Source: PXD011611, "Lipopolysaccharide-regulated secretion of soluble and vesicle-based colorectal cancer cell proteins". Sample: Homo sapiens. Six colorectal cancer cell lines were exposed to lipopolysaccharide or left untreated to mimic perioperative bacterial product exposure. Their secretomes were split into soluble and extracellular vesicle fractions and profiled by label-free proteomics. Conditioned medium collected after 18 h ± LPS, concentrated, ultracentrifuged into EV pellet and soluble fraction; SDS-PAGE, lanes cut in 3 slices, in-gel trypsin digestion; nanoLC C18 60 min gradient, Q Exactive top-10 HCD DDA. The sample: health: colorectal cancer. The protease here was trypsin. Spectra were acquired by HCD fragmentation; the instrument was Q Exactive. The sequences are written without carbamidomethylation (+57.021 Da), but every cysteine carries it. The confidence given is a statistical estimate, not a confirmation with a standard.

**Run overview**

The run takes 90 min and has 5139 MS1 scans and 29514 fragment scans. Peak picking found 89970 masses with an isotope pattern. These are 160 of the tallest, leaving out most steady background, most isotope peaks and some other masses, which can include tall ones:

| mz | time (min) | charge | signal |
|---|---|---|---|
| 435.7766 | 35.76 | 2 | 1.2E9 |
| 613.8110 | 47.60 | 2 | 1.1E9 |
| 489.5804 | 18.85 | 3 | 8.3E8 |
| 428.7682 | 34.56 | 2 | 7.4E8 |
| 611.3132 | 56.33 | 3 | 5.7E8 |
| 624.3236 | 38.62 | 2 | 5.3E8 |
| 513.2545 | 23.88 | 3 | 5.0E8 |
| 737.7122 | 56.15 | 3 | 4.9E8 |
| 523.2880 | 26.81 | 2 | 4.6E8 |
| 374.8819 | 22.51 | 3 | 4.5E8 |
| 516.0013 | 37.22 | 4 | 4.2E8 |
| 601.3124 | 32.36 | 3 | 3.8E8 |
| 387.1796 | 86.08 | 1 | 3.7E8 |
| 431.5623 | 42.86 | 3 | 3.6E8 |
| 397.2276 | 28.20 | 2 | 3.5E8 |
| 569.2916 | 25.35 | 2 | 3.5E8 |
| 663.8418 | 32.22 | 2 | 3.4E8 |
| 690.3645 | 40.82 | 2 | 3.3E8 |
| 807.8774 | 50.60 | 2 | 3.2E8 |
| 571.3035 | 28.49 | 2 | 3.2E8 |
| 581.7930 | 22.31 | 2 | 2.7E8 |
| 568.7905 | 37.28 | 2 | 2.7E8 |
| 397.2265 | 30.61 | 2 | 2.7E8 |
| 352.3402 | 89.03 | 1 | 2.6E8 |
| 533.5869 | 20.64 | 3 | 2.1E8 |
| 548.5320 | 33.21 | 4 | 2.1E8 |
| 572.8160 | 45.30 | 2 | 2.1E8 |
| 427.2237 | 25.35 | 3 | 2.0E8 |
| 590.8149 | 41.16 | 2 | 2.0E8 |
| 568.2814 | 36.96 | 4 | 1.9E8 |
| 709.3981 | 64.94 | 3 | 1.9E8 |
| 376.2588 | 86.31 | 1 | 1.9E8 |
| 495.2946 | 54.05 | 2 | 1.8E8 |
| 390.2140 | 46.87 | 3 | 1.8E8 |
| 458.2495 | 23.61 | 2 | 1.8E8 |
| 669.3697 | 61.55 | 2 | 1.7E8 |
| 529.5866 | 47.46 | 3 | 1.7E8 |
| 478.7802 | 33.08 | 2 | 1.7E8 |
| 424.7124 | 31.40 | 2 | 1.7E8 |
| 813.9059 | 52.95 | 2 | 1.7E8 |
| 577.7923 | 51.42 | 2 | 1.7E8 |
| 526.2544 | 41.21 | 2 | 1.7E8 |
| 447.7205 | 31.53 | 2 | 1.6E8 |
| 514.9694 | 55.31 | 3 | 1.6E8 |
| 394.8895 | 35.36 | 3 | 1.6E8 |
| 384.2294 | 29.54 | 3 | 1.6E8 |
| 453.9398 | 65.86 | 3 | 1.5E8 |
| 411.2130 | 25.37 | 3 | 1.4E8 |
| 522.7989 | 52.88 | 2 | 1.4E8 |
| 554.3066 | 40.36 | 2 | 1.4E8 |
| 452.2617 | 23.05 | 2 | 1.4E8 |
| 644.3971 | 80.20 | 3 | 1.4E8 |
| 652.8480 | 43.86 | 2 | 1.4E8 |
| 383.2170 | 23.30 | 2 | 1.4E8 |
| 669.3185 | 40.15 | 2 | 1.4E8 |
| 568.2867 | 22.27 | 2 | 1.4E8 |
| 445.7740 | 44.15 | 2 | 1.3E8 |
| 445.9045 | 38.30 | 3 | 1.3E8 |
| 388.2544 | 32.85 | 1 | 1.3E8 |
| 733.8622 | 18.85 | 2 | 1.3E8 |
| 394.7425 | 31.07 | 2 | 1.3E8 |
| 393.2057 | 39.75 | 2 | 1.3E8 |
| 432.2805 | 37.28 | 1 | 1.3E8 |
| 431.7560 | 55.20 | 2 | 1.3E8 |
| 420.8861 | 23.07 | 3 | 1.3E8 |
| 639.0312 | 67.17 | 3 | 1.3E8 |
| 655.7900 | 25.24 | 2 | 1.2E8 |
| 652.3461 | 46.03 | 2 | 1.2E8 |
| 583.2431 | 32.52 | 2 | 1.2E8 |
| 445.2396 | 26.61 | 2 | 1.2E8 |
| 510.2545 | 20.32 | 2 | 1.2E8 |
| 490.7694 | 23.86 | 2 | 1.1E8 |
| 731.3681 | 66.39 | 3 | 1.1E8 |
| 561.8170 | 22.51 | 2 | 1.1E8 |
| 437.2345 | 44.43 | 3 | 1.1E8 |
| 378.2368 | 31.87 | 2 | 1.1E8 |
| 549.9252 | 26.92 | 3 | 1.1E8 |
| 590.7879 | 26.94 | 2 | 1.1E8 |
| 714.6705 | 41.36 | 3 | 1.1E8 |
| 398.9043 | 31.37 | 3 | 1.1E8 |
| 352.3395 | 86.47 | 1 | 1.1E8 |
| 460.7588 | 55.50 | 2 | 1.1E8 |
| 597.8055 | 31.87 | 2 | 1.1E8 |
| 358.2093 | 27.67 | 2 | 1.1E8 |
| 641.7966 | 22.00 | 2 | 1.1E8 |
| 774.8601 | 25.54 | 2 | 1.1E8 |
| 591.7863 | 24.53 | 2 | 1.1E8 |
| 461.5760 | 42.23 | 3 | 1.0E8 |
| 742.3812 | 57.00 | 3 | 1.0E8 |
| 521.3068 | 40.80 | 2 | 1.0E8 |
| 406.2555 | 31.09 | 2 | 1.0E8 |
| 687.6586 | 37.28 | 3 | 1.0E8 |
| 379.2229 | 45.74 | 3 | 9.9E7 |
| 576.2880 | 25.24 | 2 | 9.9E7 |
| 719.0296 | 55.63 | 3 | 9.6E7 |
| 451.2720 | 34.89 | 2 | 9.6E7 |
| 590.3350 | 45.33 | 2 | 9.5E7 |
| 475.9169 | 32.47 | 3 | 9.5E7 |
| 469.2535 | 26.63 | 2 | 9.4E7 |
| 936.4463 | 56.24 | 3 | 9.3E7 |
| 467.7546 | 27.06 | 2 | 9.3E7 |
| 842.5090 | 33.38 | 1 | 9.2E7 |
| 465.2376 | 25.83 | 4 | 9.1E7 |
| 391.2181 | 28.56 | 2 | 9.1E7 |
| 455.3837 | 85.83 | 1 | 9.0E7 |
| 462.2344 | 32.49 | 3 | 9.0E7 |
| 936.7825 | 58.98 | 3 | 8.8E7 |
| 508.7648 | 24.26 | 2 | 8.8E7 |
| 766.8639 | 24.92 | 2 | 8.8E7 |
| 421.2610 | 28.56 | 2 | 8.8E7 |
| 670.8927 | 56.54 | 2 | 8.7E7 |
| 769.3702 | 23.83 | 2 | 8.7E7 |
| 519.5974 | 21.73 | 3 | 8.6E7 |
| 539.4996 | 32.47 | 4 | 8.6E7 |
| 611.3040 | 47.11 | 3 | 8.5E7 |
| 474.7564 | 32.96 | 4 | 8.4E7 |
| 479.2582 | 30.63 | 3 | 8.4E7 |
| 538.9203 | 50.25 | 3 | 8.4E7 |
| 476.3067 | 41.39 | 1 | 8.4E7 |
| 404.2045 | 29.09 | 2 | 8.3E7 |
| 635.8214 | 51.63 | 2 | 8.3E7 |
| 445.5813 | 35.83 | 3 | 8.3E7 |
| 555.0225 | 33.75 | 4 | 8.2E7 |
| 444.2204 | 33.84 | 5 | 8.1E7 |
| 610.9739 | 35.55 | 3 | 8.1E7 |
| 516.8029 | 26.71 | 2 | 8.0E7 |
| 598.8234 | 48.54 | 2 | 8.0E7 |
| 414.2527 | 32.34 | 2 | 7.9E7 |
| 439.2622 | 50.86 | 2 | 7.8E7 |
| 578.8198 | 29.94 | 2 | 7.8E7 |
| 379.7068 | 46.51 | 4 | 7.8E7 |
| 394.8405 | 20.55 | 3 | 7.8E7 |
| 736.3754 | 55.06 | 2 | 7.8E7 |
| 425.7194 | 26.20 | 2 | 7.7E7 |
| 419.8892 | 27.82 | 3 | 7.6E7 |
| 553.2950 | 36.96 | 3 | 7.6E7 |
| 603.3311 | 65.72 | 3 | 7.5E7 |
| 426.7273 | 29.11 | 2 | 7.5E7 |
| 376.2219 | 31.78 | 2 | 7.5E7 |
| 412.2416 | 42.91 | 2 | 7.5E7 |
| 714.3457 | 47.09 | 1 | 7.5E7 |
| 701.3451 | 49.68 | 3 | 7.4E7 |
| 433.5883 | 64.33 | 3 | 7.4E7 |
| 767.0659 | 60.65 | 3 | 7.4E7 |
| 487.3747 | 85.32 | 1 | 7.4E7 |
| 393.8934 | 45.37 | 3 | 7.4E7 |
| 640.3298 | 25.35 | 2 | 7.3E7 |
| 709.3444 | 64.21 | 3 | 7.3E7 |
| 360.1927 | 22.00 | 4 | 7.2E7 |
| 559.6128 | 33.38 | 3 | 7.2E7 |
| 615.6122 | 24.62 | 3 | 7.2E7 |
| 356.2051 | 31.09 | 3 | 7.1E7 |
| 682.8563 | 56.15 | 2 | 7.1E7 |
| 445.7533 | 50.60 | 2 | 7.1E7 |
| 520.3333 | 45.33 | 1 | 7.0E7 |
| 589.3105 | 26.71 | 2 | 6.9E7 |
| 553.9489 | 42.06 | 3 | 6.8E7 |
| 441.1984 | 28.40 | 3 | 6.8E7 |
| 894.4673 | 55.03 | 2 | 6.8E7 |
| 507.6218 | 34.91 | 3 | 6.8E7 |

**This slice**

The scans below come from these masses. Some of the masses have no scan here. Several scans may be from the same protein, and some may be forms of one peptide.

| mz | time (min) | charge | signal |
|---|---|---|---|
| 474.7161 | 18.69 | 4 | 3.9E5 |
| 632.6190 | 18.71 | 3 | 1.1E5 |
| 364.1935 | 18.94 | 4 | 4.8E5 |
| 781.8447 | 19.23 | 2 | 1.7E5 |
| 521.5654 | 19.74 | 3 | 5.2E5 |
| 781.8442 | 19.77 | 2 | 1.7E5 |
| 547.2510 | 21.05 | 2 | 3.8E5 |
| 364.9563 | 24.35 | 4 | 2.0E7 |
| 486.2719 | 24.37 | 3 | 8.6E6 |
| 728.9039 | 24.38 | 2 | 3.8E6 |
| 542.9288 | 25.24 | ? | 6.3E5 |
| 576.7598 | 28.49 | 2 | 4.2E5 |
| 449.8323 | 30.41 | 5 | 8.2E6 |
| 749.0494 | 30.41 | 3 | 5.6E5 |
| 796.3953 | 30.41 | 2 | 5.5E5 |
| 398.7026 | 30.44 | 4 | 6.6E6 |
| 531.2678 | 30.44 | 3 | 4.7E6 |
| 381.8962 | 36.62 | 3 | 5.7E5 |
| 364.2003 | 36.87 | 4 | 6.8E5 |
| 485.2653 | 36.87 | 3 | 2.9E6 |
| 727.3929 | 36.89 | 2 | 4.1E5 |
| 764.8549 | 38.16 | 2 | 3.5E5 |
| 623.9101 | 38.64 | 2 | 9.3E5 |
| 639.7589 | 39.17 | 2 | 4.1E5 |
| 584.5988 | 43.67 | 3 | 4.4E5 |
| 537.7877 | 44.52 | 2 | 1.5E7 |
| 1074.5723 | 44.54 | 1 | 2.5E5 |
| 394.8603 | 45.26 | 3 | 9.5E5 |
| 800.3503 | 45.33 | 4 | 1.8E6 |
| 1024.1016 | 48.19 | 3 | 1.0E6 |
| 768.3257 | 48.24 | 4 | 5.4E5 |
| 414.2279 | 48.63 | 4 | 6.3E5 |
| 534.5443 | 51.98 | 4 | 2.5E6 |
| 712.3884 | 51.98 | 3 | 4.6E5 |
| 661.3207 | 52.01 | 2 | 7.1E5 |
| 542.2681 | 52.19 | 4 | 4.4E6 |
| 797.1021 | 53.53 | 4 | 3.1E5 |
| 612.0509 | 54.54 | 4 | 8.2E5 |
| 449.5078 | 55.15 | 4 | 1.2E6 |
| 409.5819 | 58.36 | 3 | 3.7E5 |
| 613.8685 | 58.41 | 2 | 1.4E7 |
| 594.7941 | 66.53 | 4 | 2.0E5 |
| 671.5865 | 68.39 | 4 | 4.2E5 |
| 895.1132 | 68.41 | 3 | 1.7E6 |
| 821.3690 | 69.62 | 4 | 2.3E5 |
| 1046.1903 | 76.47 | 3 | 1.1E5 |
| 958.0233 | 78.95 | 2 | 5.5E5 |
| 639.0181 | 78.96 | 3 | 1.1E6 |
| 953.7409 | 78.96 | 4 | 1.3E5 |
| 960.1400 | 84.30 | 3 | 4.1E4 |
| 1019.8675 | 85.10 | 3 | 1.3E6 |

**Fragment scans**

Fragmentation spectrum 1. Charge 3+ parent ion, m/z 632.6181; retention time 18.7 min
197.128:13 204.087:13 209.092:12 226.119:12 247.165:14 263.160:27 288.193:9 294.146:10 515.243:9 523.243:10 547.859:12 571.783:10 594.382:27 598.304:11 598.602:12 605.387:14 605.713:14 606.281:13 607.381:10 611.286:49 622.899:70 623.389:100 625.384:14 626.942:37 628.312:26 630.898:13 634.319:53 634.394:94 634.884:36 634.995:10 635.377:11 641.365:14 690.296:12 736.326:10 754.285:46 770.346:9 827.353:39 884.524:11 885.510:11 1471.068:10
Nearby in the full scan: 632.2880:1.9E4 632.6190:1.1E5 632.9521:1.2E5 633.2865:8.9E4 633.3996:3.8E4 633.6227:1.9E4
Best hit: NKDEKYNHIDESEM(+15.99)K (confidence 90%)
Peak identities:
294.15,y2
754.29,y6
827.35,y13^2
515.24,b8^2
571.78,b9^2
690.30,y6-CH4SO
226.12,b2-NH3
611.29,p-CH4SO^3
626.94,p-NH3^3

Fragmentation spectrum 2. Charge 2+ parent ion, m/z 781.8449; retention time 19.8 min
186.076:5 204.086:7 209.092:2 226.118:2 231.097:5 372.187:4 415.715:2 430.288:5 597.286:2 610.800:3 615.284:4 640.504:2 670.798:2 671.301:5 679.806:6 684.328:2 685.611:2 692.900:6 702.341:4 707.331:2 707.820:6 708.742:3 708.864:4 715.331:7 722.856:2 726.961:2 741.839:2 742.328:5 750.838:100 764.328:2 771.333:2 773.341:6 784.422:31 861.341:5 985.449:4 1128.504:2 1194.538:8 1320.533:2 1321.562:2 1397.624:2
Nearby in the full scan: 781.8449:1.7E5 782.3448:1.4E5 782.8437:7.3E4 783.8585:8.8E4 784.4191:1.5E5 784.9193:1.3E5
Best hit: NKESKDPADE(+14.02)TEAD (confidence 90%)
Peak identities:
861.34,y8
1320.53,y12
372.19,b3
702.34,b6
985.45,b9
1128.50,b10
615.28,b11^2
679.81,b12^2
715.33,b13^2
226.12,b2-NH3
684.33,b6-H2O
670.80,b12-H2O^2
671.30,b12-NH3^2
773.34,p-NH3^2

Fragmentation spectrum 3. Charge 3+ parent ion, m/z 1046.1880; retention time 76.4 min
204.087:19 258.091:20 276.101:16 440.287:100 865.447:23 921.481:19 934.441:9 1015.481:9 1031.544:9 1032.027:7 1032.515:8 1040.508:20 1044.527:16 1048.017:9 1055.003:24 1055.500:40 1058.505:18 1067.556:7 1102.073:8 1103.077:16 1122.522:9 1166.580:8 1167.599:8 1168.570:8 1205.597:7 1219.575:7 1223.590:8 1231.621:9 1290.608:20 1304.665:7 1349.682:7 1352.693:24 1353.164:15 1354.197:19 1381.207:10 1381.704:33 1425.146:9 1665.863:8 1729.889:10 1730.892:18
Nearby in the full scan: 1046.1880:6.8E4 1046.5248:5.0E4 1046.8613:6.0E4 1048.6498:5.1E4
Best hit: GSMVGPFQEAAFALPVSGM(+15.99)DKPVFTDPPVK at M+1 (confidence 55%)
Peak identities:
440.29,y4
1729.89,y16
865.45,y16^2
1102.07,y21^2
1352.69,y25^2
1381.21,y26^2
276.10,b3
258.09,b3-H2O
1381.70,y26^2 M+1
1730.89,y16 M+1

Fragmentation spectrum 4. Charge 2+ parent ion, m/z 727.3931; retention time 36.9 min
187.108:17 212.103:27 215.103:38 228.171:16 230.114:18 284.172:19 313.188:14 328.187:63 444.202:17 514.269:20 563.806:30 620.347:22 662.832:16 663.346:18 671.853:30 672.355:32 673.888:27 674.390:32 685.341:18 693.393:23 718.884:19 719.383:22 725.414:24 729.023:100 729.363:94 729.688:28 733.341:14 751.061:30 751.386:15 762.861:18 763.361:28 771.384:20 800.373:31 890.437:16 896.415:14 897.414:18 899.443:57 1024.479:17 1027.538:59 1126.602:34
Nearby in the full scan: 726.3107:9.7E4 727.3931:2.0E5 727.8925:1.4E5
Best hit: DVIVKVDQICHK (confidence 99%)
Peak identities:
284.17,y2
444.20,y3
685.34,y5
800.37,y6
899.44,y7
1027.54,y8
514.27,y8^2
1126.60,y9
563.81,y9^2
620.35,y10^2
215.10,b2
328.19,b3
187.11,a2
718.88,p-NH3^2
719.38,p-NH3^2 M+1

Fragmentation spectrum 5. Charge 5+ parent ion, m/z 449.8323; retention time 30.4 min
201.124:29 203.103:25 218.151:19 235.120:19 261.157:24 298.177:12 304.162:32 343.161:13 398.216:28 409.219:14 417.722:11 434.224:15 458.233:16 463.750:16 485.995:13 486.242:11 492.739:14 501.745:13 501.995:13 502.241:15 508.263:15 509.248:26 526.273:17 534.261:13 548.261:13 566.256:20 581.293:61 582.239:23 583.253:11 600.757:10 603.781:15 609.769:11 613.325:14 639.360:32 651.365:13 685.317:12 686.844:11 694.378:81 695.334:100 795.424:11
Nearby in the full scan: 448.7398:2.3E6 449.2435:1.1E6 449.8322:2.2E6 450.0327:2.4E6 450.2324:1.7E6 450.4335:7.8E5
Best hit: IKPHQGQHIGEM(+15.99)SFLQHNK (confidence 99%)
Peak identities:
261.16,y2
398.22,y3
526.27,y4
639.36,y5
603.78,y10^2
486.24,y12^3
463.75,b8^2
613.33,b11^2
409.22,b11^3
686.84,b12^2
458.23,b12^3
508.26,y4-H2O
509.25,y4-NH3
501.75,y8-H2O^2
502.24,y8-NH3^2
566.26,y9-H2O^2
548.26,internal-PHQGQ
685.32,internal-PHQGQH

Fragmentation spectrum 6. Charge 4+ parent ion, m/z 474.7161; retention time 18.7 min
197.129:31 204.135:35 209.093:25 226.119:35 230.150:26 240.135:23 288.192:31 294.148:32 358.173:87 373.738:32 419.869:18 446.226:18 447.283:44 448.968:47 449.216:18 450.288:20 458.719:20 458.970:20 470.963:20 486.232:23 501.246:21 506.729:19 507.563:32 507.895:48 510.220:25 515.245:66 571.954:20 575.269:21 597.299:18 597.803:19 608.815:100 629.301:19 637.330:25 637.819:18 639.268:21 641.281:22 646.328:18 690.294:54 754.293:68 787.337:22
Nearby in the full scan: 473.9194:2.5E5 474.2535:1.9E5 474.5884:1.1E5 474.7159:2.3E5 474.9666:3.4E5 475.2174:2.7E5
Same neutral mass as scan 1, in a different charge state and at about the same time. Recurring here: scan 1's b8^2, y2 and y6.
Best hit: NKDEKYNHIDESEM(+15.99)K (confidence 99%)
Peak identities:
294.15,y2
510.22,y4
639.27,y5
754.29,y6
641.28,y10^2
358.17,b3
515.25,b8^2
629.30,b10^2
419.87,b10^3
230.15,y2-CH4SO
446.23,y4-CH4SO
575.27,y5-CH4SO
690.29,y6-CH4SO
226.12,b2-NH3
597.30,b5-H2O
506.73,b8-NH3^2
458.72,p-CH4SO^4
458.97,p-CH4SO^4 M+1

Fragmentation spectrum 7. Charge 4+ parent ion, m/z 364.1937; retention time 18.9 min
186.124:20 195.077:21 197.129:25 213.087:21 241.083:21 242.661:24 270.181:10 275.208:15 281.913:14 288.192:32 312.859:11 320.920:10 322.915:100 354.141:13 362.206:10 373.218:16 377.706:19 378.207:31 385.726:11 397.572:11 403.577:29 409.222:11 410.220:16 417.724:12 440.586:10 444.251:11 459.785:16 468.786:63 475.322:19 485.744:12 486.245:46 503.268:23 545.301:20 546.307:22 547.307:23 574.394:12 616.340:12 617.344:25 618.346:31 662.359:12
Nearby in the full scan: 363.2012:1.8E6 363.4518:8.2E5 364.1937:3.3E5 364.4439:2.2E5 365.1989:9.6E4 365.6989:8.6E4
Best hit: AKLDSSETTM(+15.99)VKK (confidence 60%)
Peak identities:
275.21,y2
362.21,y6^2
417.72,y7-H2O^2

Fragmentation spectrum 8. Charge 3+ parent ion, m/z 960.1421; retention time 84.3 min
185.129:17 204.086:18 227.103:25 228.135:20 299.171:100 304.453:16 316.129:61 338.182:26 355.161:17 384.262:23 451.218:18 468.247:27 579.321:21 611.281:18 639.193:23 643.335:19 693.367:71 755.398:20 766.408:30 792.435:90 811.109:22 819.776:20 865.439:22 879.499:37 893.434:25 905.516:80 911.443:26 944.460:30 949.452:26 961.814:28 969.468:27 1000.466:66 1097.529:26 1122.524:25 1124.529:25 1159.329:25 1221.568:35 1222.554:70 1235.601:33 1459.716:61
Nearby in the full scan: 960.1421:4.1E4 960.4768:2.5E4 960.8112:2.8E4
Best hit: ALNIPEQLPQWDM(+15.99)CNFLVNLQYR (confidence 90%)
Peak identities:
338.18,y2
579.32,y4
693.37,y5
792.44,y6
905.52,y7
1000.47,y15^2
185.13,b2
299.17,b3
766.41,b7
879.50,b8
355.16,internal-PEQ
468.25,internal-IPEQ

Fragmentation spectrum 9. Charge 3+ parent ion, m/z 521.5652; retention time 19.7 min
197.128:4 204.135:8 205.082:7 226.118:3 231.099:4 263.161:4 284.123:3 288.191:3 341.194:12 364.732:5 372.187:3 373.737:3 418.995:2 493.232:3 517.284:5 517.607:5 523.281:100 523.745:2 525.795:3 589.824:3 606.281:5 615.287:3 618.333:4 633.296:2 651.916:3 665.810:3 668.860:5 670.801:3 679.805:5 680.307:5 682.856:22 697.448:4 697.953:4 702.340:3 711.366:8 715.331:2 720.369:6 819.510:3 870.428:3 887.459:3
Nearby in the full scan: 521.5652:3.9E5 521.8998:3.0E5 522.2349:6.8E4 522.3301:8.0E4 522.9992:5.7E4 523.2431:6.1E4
Best hit: NKESKDPADE(+14.02)TEAD (confidence 35%)
Peak identities:
205.08,y2
372.19,b3
702.34,b6
870.43,b8
493.23,b9^2
615.29,b11^2
679.81,b12^2
715.33,b13^2
226.12,b2-NH3
606.28,b11-H2O^2
670.80,b12-H2O^2
680.31,b12^2 M+1

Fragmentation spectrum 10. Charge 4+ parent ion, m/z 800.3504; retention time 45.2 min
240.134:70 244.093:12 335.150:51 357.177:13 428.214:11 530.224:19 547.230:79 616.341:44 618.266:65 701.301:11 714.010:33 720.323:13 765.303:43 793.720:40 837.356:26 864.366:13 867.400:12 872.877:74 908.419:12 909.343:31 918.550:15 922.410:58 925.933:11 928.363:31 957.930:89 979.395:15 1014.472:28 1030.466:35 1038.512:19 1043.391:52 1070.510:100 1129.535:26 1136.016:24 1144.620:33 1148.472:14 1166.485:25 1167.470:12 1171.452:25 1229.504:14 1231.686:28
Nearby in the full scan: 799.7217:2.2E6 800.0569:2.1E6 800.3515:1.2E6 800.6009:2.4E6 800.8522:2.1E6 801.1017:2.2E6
Best hit: KLCADQECSHPISM(+15.99)AVALQDYM(+15.99)APDCR (confidence 99%)
Peak identities:
335.15,y2
547.23,y4
618.27,y5
765.30,y6
928.36,y7
1043.39,y8
1171.45,y9
1229.50,b10
720.32,b12^2
837.36,b14^2
872.88,b15^2
922.41,b16^2
957.93,b17^2
1014.47,b18^2
1136.02,b20^2
701.30,y6-CH4SO
979.40,y8-CH4SO
864.37,b15-NH3^2
244.09,internal-DQ
357.18,internal-LQD
428.21,internal-ALQD

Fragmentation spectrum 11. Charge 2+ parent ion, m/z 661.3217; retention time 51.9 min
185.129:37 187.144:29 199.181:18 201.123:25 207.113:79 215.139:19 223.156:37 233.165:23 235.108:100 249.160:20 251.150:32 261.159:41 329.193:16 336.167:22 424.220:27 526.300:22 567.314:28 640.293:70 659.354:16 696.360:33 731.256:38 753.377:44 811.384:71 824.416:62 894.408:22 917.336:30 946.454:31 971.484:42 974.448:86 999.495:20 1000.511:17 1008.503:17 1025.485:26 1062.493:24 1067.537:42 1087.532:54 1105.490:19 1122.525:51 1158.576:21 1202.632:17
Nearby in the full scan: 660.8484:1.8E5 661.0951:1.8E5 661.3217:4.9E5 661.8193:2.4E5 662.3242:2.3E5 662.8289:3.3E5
Best hit: YALYDASFE(+14.02)TK (confidence 80%)
Peak identities:
696.36,y6
811.38,y7
974.45,y8
1087.53,y9
1158.58,y10
235.11,b2
207.11,a2

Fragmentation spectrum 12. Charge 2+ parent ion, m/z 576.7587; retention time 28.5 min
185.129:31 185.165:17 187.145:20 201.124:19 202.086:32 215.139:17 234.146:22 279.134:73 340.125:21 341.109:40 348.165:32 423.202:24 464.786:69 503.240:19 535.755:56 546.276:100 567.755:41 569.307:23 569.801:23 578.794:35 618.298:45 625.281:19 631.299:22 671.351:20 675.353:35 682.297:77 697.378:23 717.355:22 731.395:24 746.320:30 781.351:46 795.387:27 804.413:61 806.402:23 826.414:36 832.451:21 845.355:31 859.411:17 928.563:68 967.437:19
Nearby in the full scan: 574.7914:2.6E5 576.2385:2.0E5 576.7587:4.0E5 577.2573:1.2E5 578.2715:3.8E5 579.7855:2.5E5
Best hit: QGGDLGW(+31.99)MTR (confidence 55%); else QGGDLGWM(+31.99)TR (confidence 30%)
Localization is not certain.
Peak identities (best match):
625.28,y4
682.30,y5
795.39,y6
967.44,y8
746.32,b7
340.13,b4-H2O
341.11,b4-NH3
567.76,p-H2O^2

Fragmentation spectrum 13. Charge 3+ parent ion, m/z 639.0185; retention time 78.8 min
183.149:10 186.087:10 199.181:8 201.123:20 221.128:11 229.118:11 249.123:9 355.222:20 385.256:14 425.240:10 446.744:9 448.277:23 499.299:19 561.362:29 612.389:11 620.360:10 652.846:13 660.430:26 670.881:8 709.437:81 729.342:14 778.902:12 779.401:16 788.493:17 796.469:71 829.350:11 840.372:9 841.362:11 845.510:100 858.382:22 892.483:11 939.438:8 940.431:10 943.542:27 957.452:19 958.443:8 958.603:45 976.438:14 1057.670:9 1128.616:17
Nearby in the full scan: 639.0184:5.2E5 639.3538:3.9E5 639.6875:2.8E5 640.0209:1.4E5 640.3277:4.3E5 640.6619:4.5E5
Best hit: EVLTGNDEVIGQVLSTLK (confidence 99%)
Peak identities:
448.28,y4
561.36,y5
660.43,y6
788.49,y7
845.51,y8
958.60,y9
1057.67,y10
229.12,b2
729.34,b7
858.38,b8
957.45,b9
425.24,b4-H2O
840.37,b8-H2O
841.36,b8-NH3
939.44,b9-H2O
940.43,b9-NH3
201.12,a2
186.09,internal-GQ

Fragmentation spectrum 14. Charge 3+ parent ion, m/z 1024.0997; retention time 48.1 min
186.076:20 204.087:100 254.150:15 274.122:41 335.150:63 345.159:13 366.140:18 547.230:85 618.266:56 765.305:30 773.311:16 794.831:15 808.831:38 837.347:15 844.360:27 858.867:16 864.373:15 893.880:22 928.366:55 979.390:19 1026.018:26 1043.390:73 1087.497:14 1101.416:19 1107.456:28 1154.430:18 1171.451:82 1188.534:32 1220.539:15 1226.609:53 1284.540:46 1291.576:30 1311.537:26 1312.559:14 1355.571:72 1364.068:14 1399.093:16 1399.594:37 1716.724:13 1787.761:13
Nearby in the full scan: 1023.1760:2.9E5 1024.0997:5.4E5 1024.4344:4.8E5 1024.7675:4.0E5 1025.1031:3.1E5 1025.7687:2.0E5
Relative to scan 10, this peptide measures about 128.10 Da lighter. Recurring here: scan 10's y2, y4, y5, y6, y7, y8 and y9. Moved by the same mass, divided by the ion's charge: that scan's b10 to 1101.42 (b9 here), b14^2 to 773.31 (b13^2 here), b15^2 to 808.83 (b14^2 here), b17^2 to 893.88 (b16^2 here).
Best hit: LCADQECSHPISM(+15.99)AVALQDYM(+15.99)APDCR (confidence 99%)
Peak identities:
335.15,y2
547.23,y4
618.27,y5
765.31,y6
928.37,y7
1043.39,y8
1171.45,y9
1284.54,y10
1355.57,y11
1399.09,y24^2
274.12,b2
345.16,b3
1101.42,b9
1311.54,b11
773.31,b13^2
808.83,b14^2
893.88,b16^2
864.37,y7-CH4SO
979.39,y8-CH4SO
1107.46,y9-CH4SO
1154.43,y9-NH3
1220.54,y10-CH4SO
1291.58,y11-CH4SO
1399.59,y24^2 M+1

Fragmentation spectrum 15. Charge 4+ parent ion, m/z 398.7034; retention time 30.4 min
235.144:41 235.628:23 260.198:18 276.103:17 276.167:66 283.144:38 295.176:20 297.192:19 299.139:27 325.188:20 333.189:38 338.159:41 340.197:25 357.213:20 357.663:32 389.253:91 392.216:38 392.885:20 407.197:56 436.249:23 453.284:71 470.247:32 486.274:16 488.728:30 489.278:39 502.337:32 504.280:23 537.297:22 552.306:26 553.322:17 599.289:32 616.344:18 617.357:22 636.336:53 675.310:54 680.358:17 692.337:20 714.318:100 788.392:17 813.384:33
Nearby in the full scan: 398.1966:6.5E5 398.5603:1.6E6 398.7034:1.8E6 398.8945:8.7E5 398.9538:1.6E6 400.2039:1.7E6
Best hit: KGPGLYYVDEHGTR (confidence 99%)
Peak identities:
276.17,y2
333.19,y3
470.25,y4
235.63,y4^2
599.29,y5
714.32,y6
357.66,y6^2
813.38,y7
407.20,y7^2
488.73,y8^2
340.20,b4
453.28,b5
616.34,b6
325.19,internal-GPGL

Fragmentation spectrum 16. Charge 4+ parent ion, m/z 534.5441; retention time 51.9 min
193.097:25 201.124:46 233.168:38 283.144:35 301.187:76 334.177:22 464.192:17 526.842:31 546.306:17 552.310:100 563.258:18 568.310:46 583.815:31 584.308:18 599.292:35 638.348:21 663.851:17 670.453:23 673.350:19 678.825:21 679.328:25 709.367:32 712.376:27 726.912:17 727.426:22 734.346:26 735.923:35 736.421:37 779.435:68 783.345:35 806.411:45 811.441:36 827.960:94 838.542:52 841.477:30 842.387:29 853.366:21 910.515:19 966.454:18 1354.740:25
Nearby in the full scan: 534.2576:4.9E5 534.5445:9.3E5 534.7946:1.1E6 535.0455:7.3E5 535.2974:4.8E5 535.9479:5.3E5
Best hit: LGYFPSSIVREDQTLKPGK (confidence 90%)
Peak identities:
301.19,y3
735.92,y13^2
779.44,y14^2
827.96,y15^2
552.31,y15^3
334.18,b3
726.91,y13-H2O^2
734.35,b7-H2O
736.42,y13^2 M+1

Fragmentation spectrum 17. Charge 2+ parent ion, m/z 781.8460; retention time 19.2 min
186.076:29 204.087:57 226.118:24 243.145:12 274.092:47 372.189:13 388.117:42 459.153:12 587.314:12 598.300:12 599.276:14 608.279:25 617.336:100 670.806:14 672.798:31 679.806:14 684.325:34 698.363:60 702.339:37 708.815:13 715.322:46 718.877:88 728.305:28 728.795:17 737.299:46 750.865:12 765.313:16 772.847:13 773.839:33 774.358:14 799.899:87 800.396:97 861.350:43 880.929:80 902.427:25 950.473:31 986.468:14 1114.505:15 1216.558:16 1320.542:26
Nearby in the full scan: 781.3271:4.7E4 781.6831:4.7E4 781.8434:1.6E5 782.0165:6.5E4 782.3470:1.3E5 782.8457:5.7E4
Same precursor as scan 2. A modification may sit on another residue here, which would move the fragments between the two sites. The peaks in common include scan 2's b3, b6, b12^2, b13^2, y8 and y12.
Best hit: NKESKDPADETE(+14.02)AD (confidence 85%)
Peak identities:
861.35,y8
1320.54,y12
243.15,b2
372.19,b3
587.31,b5
702.34,b6
1114.51,b10
608.28,b11^2
679.81,b12^2
715.32,b13^2
226.12,b2-NH3
684.33,b6-H2O
599.28,b11-H2O^2
670.81,b12-H2O^2
772.85,p-H2O^2

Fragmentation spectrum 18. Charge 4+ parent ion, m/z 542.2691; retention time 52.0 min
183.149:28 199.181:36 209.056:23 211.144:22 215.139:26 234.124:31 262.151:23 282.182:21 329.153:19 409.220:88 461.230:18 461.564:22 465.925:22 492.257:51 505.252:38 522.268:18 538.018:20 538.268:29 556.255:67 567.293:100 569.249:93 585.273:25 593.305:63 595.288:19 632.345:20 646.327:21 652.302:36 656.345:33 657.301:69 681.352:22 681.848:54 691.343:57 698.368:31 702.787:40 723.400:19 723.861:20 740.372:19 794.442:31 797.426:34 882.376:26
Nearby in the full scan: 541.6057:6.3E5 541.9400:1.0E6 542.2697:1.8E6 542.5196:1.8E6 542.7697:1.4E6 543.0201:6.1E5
Best hit: GAGHM(+15.99)VPTDKPLAAFTM(+15.99)FSR (confidence 90%)
Peak identities:
262.15,y2
409.22,y3
556.26,y4
657.30,y5
329.15,y5^2
569.25,b6
882.38,b9
646.33,b13^2
681.85,b14^2
492.26,y4-CH4SO
593.31,y5-CH4SO
740.37,y6-CH4SO
691.34,y12-H2O^2
505.25,b6-CH4SO
282.18,internal-PLA

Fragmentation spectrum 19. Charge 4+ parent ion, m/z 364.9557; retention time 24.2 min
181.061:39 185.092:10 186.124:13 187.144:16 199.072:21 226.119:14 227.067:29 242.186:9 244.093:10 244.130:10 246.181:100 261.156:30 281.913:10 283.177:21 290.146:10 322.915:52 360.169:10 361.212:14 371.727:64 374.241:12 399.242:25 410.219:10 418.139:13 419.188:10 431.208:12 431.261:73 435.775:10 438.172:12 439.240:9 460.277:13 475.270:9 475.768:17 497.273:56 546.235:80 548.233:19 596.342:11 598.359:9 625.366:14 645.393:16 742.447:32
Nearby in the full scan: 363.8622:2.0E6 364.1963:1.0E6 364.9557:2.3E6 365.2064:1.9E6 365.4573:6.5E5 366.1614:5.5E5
Best hit: EDQTLKPGKVDVK (confidence 99%)
Peak identities:
246.18,y2
361.21,y3
460.28,y4
645.39,y6
742.45,y7
371.73,y7^2
435.78,y8^2
598.36,y11-NH3^2
227.07,b2-H2O
283.18,internal-KPG
497.27,internal-PGKVD
596.34,internal-PGKVDV

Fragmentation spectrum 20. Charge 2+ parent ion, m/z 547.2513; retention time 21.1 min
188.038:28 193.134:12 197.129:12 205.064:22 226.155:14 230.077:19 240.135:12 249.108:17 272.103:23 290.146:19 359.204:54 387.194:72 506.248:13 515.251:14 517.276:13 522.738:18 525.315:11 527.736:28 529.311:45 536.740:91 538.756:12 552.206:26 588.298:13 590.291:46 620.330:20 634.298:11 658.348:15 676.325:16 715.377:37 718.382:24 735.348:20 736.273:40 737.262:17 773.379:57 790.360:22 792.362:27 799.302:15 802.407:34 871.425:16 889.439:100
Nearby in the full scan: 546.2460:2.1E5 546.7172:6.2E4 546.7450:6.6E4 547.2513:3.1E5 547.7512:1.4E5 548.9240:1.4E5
Best hit: GM(+15.99)SSGEGLPSR (confidence 99%)
Peak identities:
359.20,y3
529.31,y5
658.35,y6
715.38,y7
802.41,y8
889.44,y9
205.06,b2
871.43,y9-H2O
515.25,p-CH4SO^2

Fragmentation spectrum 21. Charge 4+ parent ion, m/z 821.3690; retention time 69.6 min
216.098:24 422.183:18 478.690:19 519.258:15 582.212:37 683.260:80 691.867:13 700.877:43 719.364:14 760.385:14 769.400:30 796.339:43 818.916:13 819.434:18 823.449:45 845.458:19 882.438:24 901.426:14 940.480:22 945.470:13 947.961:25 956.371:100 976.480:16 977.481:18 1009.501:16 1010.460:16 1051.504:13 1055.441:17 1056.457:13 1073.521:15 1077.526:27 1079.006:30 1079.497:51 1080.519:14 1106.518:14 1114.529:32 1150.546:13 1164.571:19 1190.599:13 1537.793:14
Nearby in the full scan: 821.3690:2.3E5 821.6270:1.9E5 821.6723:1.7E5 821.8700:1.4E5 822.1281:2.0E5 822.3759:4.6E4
Best hit: VDTEDIEKKPESFFTQFDAVCLTCCSR (confidence 90%)
Peak identities:
422.18,y3
582.21,y4
683.26,y5
796.34,y6
956.37,y7
478.69,y7^2
1055.44,y8
947.96,b16^2
1079.01,b18^2
1114.53,b19^2

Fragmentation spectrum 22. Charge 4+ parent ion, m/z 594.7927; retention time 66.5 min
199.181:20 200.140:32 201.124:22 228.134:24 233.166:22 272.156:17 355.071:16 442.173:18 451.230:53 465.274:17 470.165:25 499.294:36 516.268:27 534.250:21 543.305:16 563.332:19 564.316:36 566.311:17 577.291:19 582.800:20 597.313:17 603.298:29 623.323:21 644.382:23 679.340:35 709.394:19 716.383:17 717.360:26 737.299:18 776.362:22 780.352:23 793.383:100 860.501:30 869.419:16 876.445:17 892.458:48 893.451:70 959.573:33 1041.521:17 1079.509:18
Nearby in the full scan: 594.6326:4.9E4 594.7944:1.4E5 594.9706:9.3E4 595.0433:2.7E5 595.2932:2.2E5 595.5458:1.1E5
Best hit: EDGWVKVESTDVSDLLHQYR (confidence 90%)
Peak identities:
603.30,y4
716.38,y5
516.27,y8^2
623.32,y10^2
717.36,y12^2
597.31,y15^3
470.17,b4-H2O

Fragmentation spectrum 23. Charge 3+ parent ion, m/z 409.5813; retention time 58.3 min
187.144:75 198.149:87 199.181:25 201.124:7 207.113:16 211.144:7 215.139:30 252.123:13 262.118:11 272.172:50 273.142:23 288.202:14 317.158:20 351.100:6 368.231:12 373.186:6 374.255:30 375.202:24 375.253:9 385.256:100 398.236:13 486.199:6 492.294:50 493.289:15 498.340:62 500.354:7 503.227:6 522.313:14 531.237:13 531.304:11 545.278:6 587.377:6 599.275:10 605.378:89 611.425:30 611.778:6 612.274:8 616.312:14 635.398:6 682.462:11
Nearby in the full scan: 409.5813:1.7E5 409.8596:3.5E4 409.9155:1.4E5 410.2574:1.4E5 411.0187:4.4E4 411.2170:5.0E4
Best hit: LIGNM(+15.99)ALLPIR (confidence 99%)
Peak identities:
288.20,y2
385.26,y3
498.34,y4
611.43,y5
682.46,y6
398.24,b4
545.28,b5
616.31,b6
368.23,y3-NH3
199.18,a2

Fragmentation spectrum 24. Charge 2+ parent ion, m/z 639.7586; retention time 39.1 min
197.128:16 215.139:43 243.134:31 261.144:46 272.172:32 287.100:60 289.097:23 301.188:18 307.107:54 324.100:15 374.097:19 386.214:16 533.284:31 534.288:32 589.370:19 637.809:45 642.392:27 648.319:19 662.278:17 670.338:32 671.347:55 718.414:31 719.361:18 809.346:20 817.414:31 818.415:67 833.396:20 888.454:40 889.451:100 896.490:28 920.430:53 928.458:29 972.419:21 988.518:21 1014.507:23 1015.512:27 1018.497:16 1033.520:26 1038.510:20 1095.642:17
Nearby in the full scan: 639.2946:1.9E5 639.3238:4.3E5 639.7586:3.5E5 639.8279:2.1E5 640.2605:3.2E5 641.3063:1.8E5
Best hit: TDKW(+15.99)DFYCQ (confidence 35%)
Peak identities:
307.11,y2
662.28,b5
809.35,b6
972.42,b7
289.10,y2-H2O

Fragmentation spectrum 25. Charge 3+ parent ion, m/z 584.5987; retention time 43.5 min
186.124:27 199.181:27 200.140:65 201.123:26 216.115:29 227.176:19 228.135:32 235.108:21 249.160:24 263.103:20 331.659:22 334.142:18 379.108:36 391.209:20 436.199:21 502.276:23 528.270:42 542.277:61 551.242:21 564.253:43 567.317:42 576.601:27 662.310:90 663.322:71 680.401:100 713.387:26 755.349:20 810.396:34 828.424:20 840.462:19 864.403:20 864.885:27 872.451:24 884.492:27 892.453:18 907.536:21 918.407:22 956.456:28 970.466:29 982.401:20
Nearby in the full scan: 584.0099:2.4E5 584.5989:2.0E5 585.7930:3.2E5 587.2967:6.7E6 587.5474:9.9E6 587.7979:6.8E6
Best hit: GWDQGLLGM(+15.99)CEGEKR (confidence 60%)
Peak identities:
982.40,y8
918.41,y8-CH4SO
216.12,a2

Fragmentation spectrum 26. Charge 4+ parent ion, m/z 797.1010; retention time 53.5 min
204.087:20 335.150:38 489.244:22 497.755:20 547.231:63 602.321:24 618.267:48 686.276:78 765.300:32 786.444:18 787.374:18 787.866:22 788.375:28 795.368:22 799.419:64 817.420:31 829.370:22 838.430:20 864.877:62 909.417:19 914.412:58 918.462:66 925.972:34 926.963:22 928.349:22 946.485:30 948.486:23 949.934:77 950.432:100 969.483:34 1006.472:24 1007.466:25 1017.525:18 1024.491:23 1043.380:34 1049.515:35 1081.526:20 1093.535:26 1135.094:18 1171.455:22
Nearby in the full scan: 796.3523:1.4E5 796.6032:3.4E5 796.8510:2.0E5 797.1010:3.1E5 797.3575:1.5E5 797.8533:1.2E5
Best hit: KLCADQECSHPISMAVALQDYM(+15.99)APDCR at M+3 (confidence 90%)
Peak identities:
335.15,y2
547.23,y4
618.27,y5
765.30,y6
1043.38,y8
1171.46,y9
829.37,b14^2
864.88,b15^2
914.41,b16^2
949.93,b17^2
1006.47,b18^2
950.43,b17^2 M+1

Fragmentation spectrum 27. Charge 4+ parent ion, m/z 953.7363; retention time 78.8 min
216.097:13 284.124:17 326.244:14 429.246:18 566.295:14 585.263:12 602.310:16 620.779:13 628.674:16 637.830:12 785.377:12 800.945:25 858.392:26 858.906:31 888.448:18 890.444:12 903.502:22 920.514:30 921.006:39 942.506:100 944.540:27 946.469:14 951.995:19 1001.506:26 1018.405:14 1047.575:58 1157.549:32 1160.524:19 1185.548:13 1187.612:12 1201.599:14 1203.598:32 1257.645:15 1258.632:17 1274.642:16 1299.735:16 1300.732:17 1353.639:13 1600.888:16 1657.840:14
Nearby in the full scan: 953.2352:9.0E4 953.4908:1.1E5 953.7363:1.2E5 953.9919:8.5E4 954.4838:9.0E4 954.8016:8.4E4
Best hit: SQGEKEM(+15.99)YTLGITNFPIPGEPGFPLNAIYAKPANK at M+3 (confidence 35%); else SQGEKEM(+15.99)YTLGITN(+0.98)FPIPGEPGFPLNAIYAKPANK at M+2 (confidence 25%)
The 1 Da shift has two readings: isotope or deamidation.
Peak identities (best match):
429.25,y4
1299.74,y12
1600.89,y15
800.95,y15^2
942.51,y18^2
628.67,y18^3
1047.58,y20^2
216.10,b2
620.78,b11^2
1353.64,b12
284.12,internal-PGE
585.26,internal-PGEPGF
1300.73,y12 M+1

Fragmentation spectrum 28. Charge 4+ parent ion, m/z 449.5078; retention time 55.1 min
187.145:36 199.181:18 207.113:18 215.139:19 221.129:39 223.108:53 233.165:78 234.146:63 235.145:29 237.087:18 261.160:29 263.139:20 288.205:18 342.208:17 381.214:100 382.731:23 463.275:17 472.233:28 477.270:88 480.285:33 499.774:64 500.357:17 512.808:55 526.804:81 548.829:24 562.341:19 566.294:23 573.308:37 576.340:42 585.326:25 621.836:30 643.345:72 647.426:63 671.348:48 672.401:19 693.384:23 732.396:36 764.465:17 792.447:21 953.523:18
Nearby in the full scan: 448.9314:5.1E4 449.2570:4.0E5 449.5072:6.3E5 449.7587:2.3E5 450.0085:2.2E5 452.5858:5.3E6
Best hit: FLTIHRGQVVYVFSK at M+1 (confidence 99%)
Peak identities:
234.15,y2
381.21,y3
480.29,y4
643.35,y5
261.16,b2
953.52,b8
477.27,b8^2
526.80,b9^2
576.34,b10^2
233.17,a2
187.15,internal-LT-CO
215.14,internal-LT
235.15,internal-VY-CO
263.14,internal-VY

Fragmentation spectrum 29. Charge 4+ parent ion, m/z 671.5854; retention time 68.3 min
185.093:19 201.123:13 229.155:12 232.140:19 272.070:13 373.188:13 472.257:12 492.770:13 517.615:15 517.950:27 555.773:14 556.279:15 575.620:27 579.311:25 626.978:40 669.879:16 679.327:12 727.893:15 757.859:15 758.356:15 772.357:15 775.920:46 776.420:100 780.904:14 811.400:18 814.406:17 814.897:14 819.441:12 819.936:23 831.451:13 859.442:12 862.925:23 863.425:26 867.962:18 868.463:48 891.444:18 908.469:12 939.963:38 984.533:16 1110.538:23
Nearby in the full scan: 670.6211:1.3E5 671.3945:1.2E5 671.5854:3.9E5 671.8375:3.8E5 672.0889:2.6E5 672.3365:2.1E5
Best hit: AAFTVSLDPGPLEQFPHSM(+15.99)EPQLR (confidence 90%)
Peak identities:
1110.54,y9
555.77,y9^2
757.86,y12^2
814.41,y13^2
862.93,y14^2
575.62,y14^3
891.44,y15^2
939.96,y16^2
626.98,y16^3
859.44,y15-CH4SO^2
373.19,b4-H2O
472.26,b5-H2O
556.28,y9^2 M+1
758.36,y12^2 M+1
863.43,y14^2 M+1

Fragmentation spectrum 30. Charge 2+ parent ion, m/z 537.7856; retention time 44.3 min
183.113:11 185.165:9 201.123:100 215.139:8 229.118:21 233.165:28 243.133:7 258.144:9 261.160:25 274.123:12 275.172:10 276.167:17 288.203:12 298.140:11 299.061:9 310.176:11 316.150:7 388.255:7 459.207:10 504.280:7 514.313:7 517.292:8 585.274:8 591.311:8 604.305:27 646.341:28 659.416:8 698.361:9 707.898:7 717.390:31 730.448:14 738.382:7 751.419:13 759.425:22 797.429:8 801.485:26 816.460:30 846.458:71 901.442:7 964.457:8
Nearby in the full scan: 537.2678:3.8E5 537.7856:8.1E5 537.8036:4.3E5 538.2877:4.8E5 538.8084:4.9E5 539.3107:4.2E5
Best hit: DLSLEEIQK (confidence 95%)
Peak identities:
275.17,y2
388.26,y3
646.34,y5
759.43,y6
846.46,y7
229.12,b2
316.15,b3
258.14,y2-NH3
298.14,b3-H2O
201.12,a2
215.14,internal-LE-CO
243.13,internal-LE
459.21,internal-SLEE
Probable second peptide in the scan: TAYFSLDTR, charge 2, m/z 537.27; its peaks: y2 276.17, y4 504.28, y5 591.31, y6 738.38, y7 901.44

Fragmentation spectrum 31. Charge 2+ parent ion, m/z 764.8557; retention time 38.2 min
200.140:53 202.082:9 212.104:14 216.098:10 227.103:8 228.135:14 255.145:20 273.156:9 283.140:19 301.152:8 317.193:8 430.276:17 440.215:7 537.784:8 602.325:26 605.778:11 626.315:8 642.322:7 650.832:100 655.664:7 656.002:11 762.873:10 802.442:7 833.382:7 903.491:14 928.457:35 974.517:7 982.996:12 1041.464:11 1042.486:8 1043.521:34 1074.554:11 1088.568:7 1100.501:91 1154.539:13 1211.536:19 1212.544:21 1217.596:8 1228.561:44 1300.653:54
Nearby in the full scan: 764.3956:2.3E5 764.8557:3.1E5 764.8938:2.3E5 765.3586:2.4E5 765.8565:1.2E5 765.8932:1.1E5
Best hit: GGSVQGDYYGDLAAR (confidence 99%)
Peak identities:
317.19,y3
430.28,y4
602.33,y6
928.46,y8
1100.50,y10
1228.56,y11
202.08,b3
301.15,b4
1211.54,y11-NH3
605.78,y11-H2O^2
283.14,b4-H2O
273.16,a4
1212.54,y11-NH3 M+1

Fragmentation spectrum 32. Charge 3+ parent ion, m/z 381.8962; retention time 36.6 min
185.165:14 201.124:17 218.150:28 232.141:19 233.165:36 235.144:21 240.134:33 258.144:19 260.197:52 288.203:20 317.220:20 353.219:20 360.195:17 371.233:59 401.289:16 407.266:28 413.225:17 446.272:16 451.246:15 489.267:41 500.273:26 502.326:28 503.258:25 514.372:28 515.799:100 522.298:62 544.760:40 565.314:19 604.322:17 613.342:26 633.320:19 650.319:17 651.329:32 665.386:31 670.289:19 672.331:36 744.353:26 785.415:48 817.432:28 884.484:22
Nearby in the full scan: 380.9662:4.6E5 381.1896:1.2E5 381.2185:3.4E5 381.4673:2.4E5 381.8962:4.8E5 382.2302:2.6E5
Best hit: LKEEERVLK (confidence 60%); else TVGIEELILR at M+1 (confidence 20%)
The evidence is split between these peptides.
Peak identities (best match):
260.20,y2
515.80,y8^2
371.23,b3
500.27,b4
785.42,b6
884.48,b7
353.22,b3-H2O

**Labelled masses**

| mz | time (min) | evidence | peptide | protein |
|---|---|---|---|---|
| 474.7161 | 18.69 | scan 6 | NKDEKYNHIDESEM(+15.99)K | HSPH1 |
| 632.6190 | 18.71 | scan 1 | NKDEKYNHIDESEM(+15.99)K | HSPH1 |
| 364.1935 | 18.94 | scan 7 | AKLDSSETTM(+15.99)VKK (uncertain) | SAE1, if the peptide is right |
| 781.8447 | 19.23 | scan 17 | NKESKDPADETE(+14.02)AD | STMN1 |
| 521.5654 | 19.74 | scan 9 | NKESKDPADE(+14.02)TEAD (only a guess) | STMN1, if the peptide is right |
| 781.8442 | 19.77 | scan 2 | NKESKDPADE(+14.02)TEAD | STMN1 |
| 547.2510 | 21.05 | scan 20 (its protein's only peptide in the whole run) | GM(+15.99)SSGEGLPSR | TASP1 (rests on one peptide) |
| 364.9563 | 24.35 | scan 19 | EDQTLKPGKVDVK | MIA |
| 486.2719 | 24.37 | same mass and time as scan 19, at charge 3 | EDQTLKPGKVDVK | MIA |
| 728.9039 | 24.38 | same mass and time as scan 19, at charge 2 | EDQTLKPGKVDVK | MIA |
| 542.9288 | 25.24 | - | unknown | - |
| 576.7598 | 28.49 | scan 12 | QGGDLGW(+31.99)MTR (site uncertain) | PIN4 |
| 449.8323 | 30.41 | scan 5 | IKPHQGQHIGEM(+15.99)SFLQHNK | VEGFA |
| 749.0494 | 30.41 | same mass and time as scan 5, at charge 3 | IKPHQGQHIGEM(+15.99)SFLQHNK | VEGFA |
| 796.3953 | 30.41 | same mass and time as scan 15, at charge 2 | KGPGLYYVDEHGTR | PSMB8 |
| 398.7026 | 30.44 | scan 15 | KGPGLYYVDEHGTR | PSMB8 |
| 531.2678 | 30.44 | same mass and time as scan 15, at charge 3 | KGPGLYYVDEHGTR | PSMB8 |
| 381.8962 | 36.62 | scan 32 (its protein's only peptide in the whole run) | LKEEERVLK (uncertain) | BRAP, if the peptide is right (rests on one peptide) |
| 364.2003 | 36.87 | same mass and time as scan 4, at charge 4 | DVIVKVDQICHK | SAE1 |
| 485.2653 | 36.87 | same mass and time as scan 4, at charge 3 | DVIVKVDQICHK | SAE1 |
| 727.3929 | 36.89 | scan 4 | DVIVKVDQICHK | SAE1 |
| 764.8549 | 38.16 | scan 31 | GGSVQGDYYGDLAAR | MIA |
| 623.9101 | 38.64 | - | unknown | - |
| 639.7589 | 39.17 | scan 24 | TDKW(+15.99)DFYCQ (only a guess) | MIA, if the peptide is right |
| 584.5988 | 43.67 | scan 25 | GWDQGLLGM(+15.99)CEGEKR (uncertain) | FKBP2, if the peptide is right |
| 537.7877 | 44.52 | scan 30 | DLSLEEIQK | STMN1 (or a close relative) |
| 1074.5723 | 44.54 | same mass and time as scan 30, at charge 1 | DLSLEEIQK | STMN1 (or a close relative) |
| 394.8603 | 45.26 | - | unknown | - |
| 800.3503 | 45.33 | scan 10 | KLCADQECSHPISM(+15.99)AVALQDYM(+15.99)APDCR | MIA |
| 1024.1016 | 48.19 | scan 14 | LCADQECSHPISM(+15.99)AVALQDYM(+15.99)APDCR | MIA |
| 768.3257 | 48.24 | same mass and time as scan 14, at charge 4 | LCADQECSHPISM(+15.99)AVALQDYM(+15.99)APDCR | MIA |
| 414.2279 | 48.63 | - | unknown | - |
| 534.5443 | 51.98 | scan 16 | LGYFPSSIVREDQTLKPGK | MIA |
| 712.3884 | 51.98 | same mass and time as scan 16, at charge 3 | LGYFPSSIVREDQTLKPGK | MIA |
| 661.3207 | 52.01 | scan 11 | YALYDASFE(+14.02)TK (uncertain) | DSTN, if the peptide is right |
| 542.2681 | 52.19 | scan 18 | GAGHM(+15.99)VPTDKPLAAFTM(+15.99)FSR | CTSA |
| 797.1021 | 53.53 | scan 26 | KLCADQECSHPISMAVALQDYM(+15.99)APDCR at M+3 | MIA |
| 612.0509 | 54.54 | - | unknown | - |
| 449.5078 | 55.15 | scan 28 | FLTIHRGQVVYVFSK at M+1 | MIA |
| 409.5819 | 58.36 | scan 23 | LIGNM(+15.99)ALLPIR | ARPC3 |
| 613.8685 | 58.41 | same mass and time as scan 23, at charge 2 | LIGNM(+15.99)ALLPIR | ARPC3 |
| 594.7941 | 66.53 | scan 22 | EDGWVKVESTDVSDLLHQYR | PSMB8 |
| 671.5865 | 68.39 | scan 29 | AAFTVSLDPGPLEQFPHSM(+15.99)EPQLR | MRTO4 |
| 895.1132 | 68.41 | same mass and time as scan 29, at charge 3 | AAFTVSLDPGPLEQFPHSM(+15.99)EPQLR | MRTO4 |
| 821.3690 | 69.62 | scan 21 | VDTEDIEKKPESFFTQFDAVCLTCCSR | SAE1 |
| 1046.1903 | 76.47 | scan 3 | GSMVGPFQEAAFALPVSGM(+15.99)DKPVFTDPPVK at M+1 (uncertain) | PIN4, if the peptide is right |
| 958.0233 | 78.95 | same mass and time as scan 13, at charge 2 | EVLTGNDEVIGQVLSTLK | ATP6AP1 |
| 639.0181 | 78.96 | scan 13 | EVLTGNDEVIGQVLSTLK | ATP6AP1 |
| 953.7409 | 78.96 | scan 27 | SQGEKEM(+15.99)YTLGITNFPIPGEPGFPLNAIYAKPANK at M+3 (only a guess) | ARPC3, if the peptide is right |
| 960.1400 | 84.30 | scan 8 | ALNIPEQLPQWDM(+15.99)CNFLVNLQYR | CTSA |
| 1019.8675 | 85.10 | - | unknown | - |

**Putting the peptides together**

- Scans 2, 17 and 30: 2 peptides of Stathmin (STMN1, P16949). These scans cover residues 44-52 and 136-149 of its 149 residues. 1 of the peptides could also come from a close relative. Scan 9 may belong here too.
- Scans 4 and 21: 2 peptides of SUMO-activating enzyme subunit 1 (SAE1, Q9UBE0). These scans cover residues 110-148 of its 346 residues. Scan 7 may belong here too.
- Scans 8 and 18: 2 peptides of Lysosomal protective protein (CTSA, P10619). These scans cover residues 349-371 and 454-473 of its 480 residues.
- Scans 10, 14, 16, 19, 26, 28 and 31: 6 peptides of Melanoma-derived growth regulatory protein (MIA, Q16674). These scans cover residues 34-75 and 85-122 of its 131 residues. Scan 24 may belong here too.
- Scans 15 and 22: 2 peptides of Proteasome subunit beta type-8 (PSMB8, P28062). These scans cover residues 179-192 and 253-272 of its 276 residues.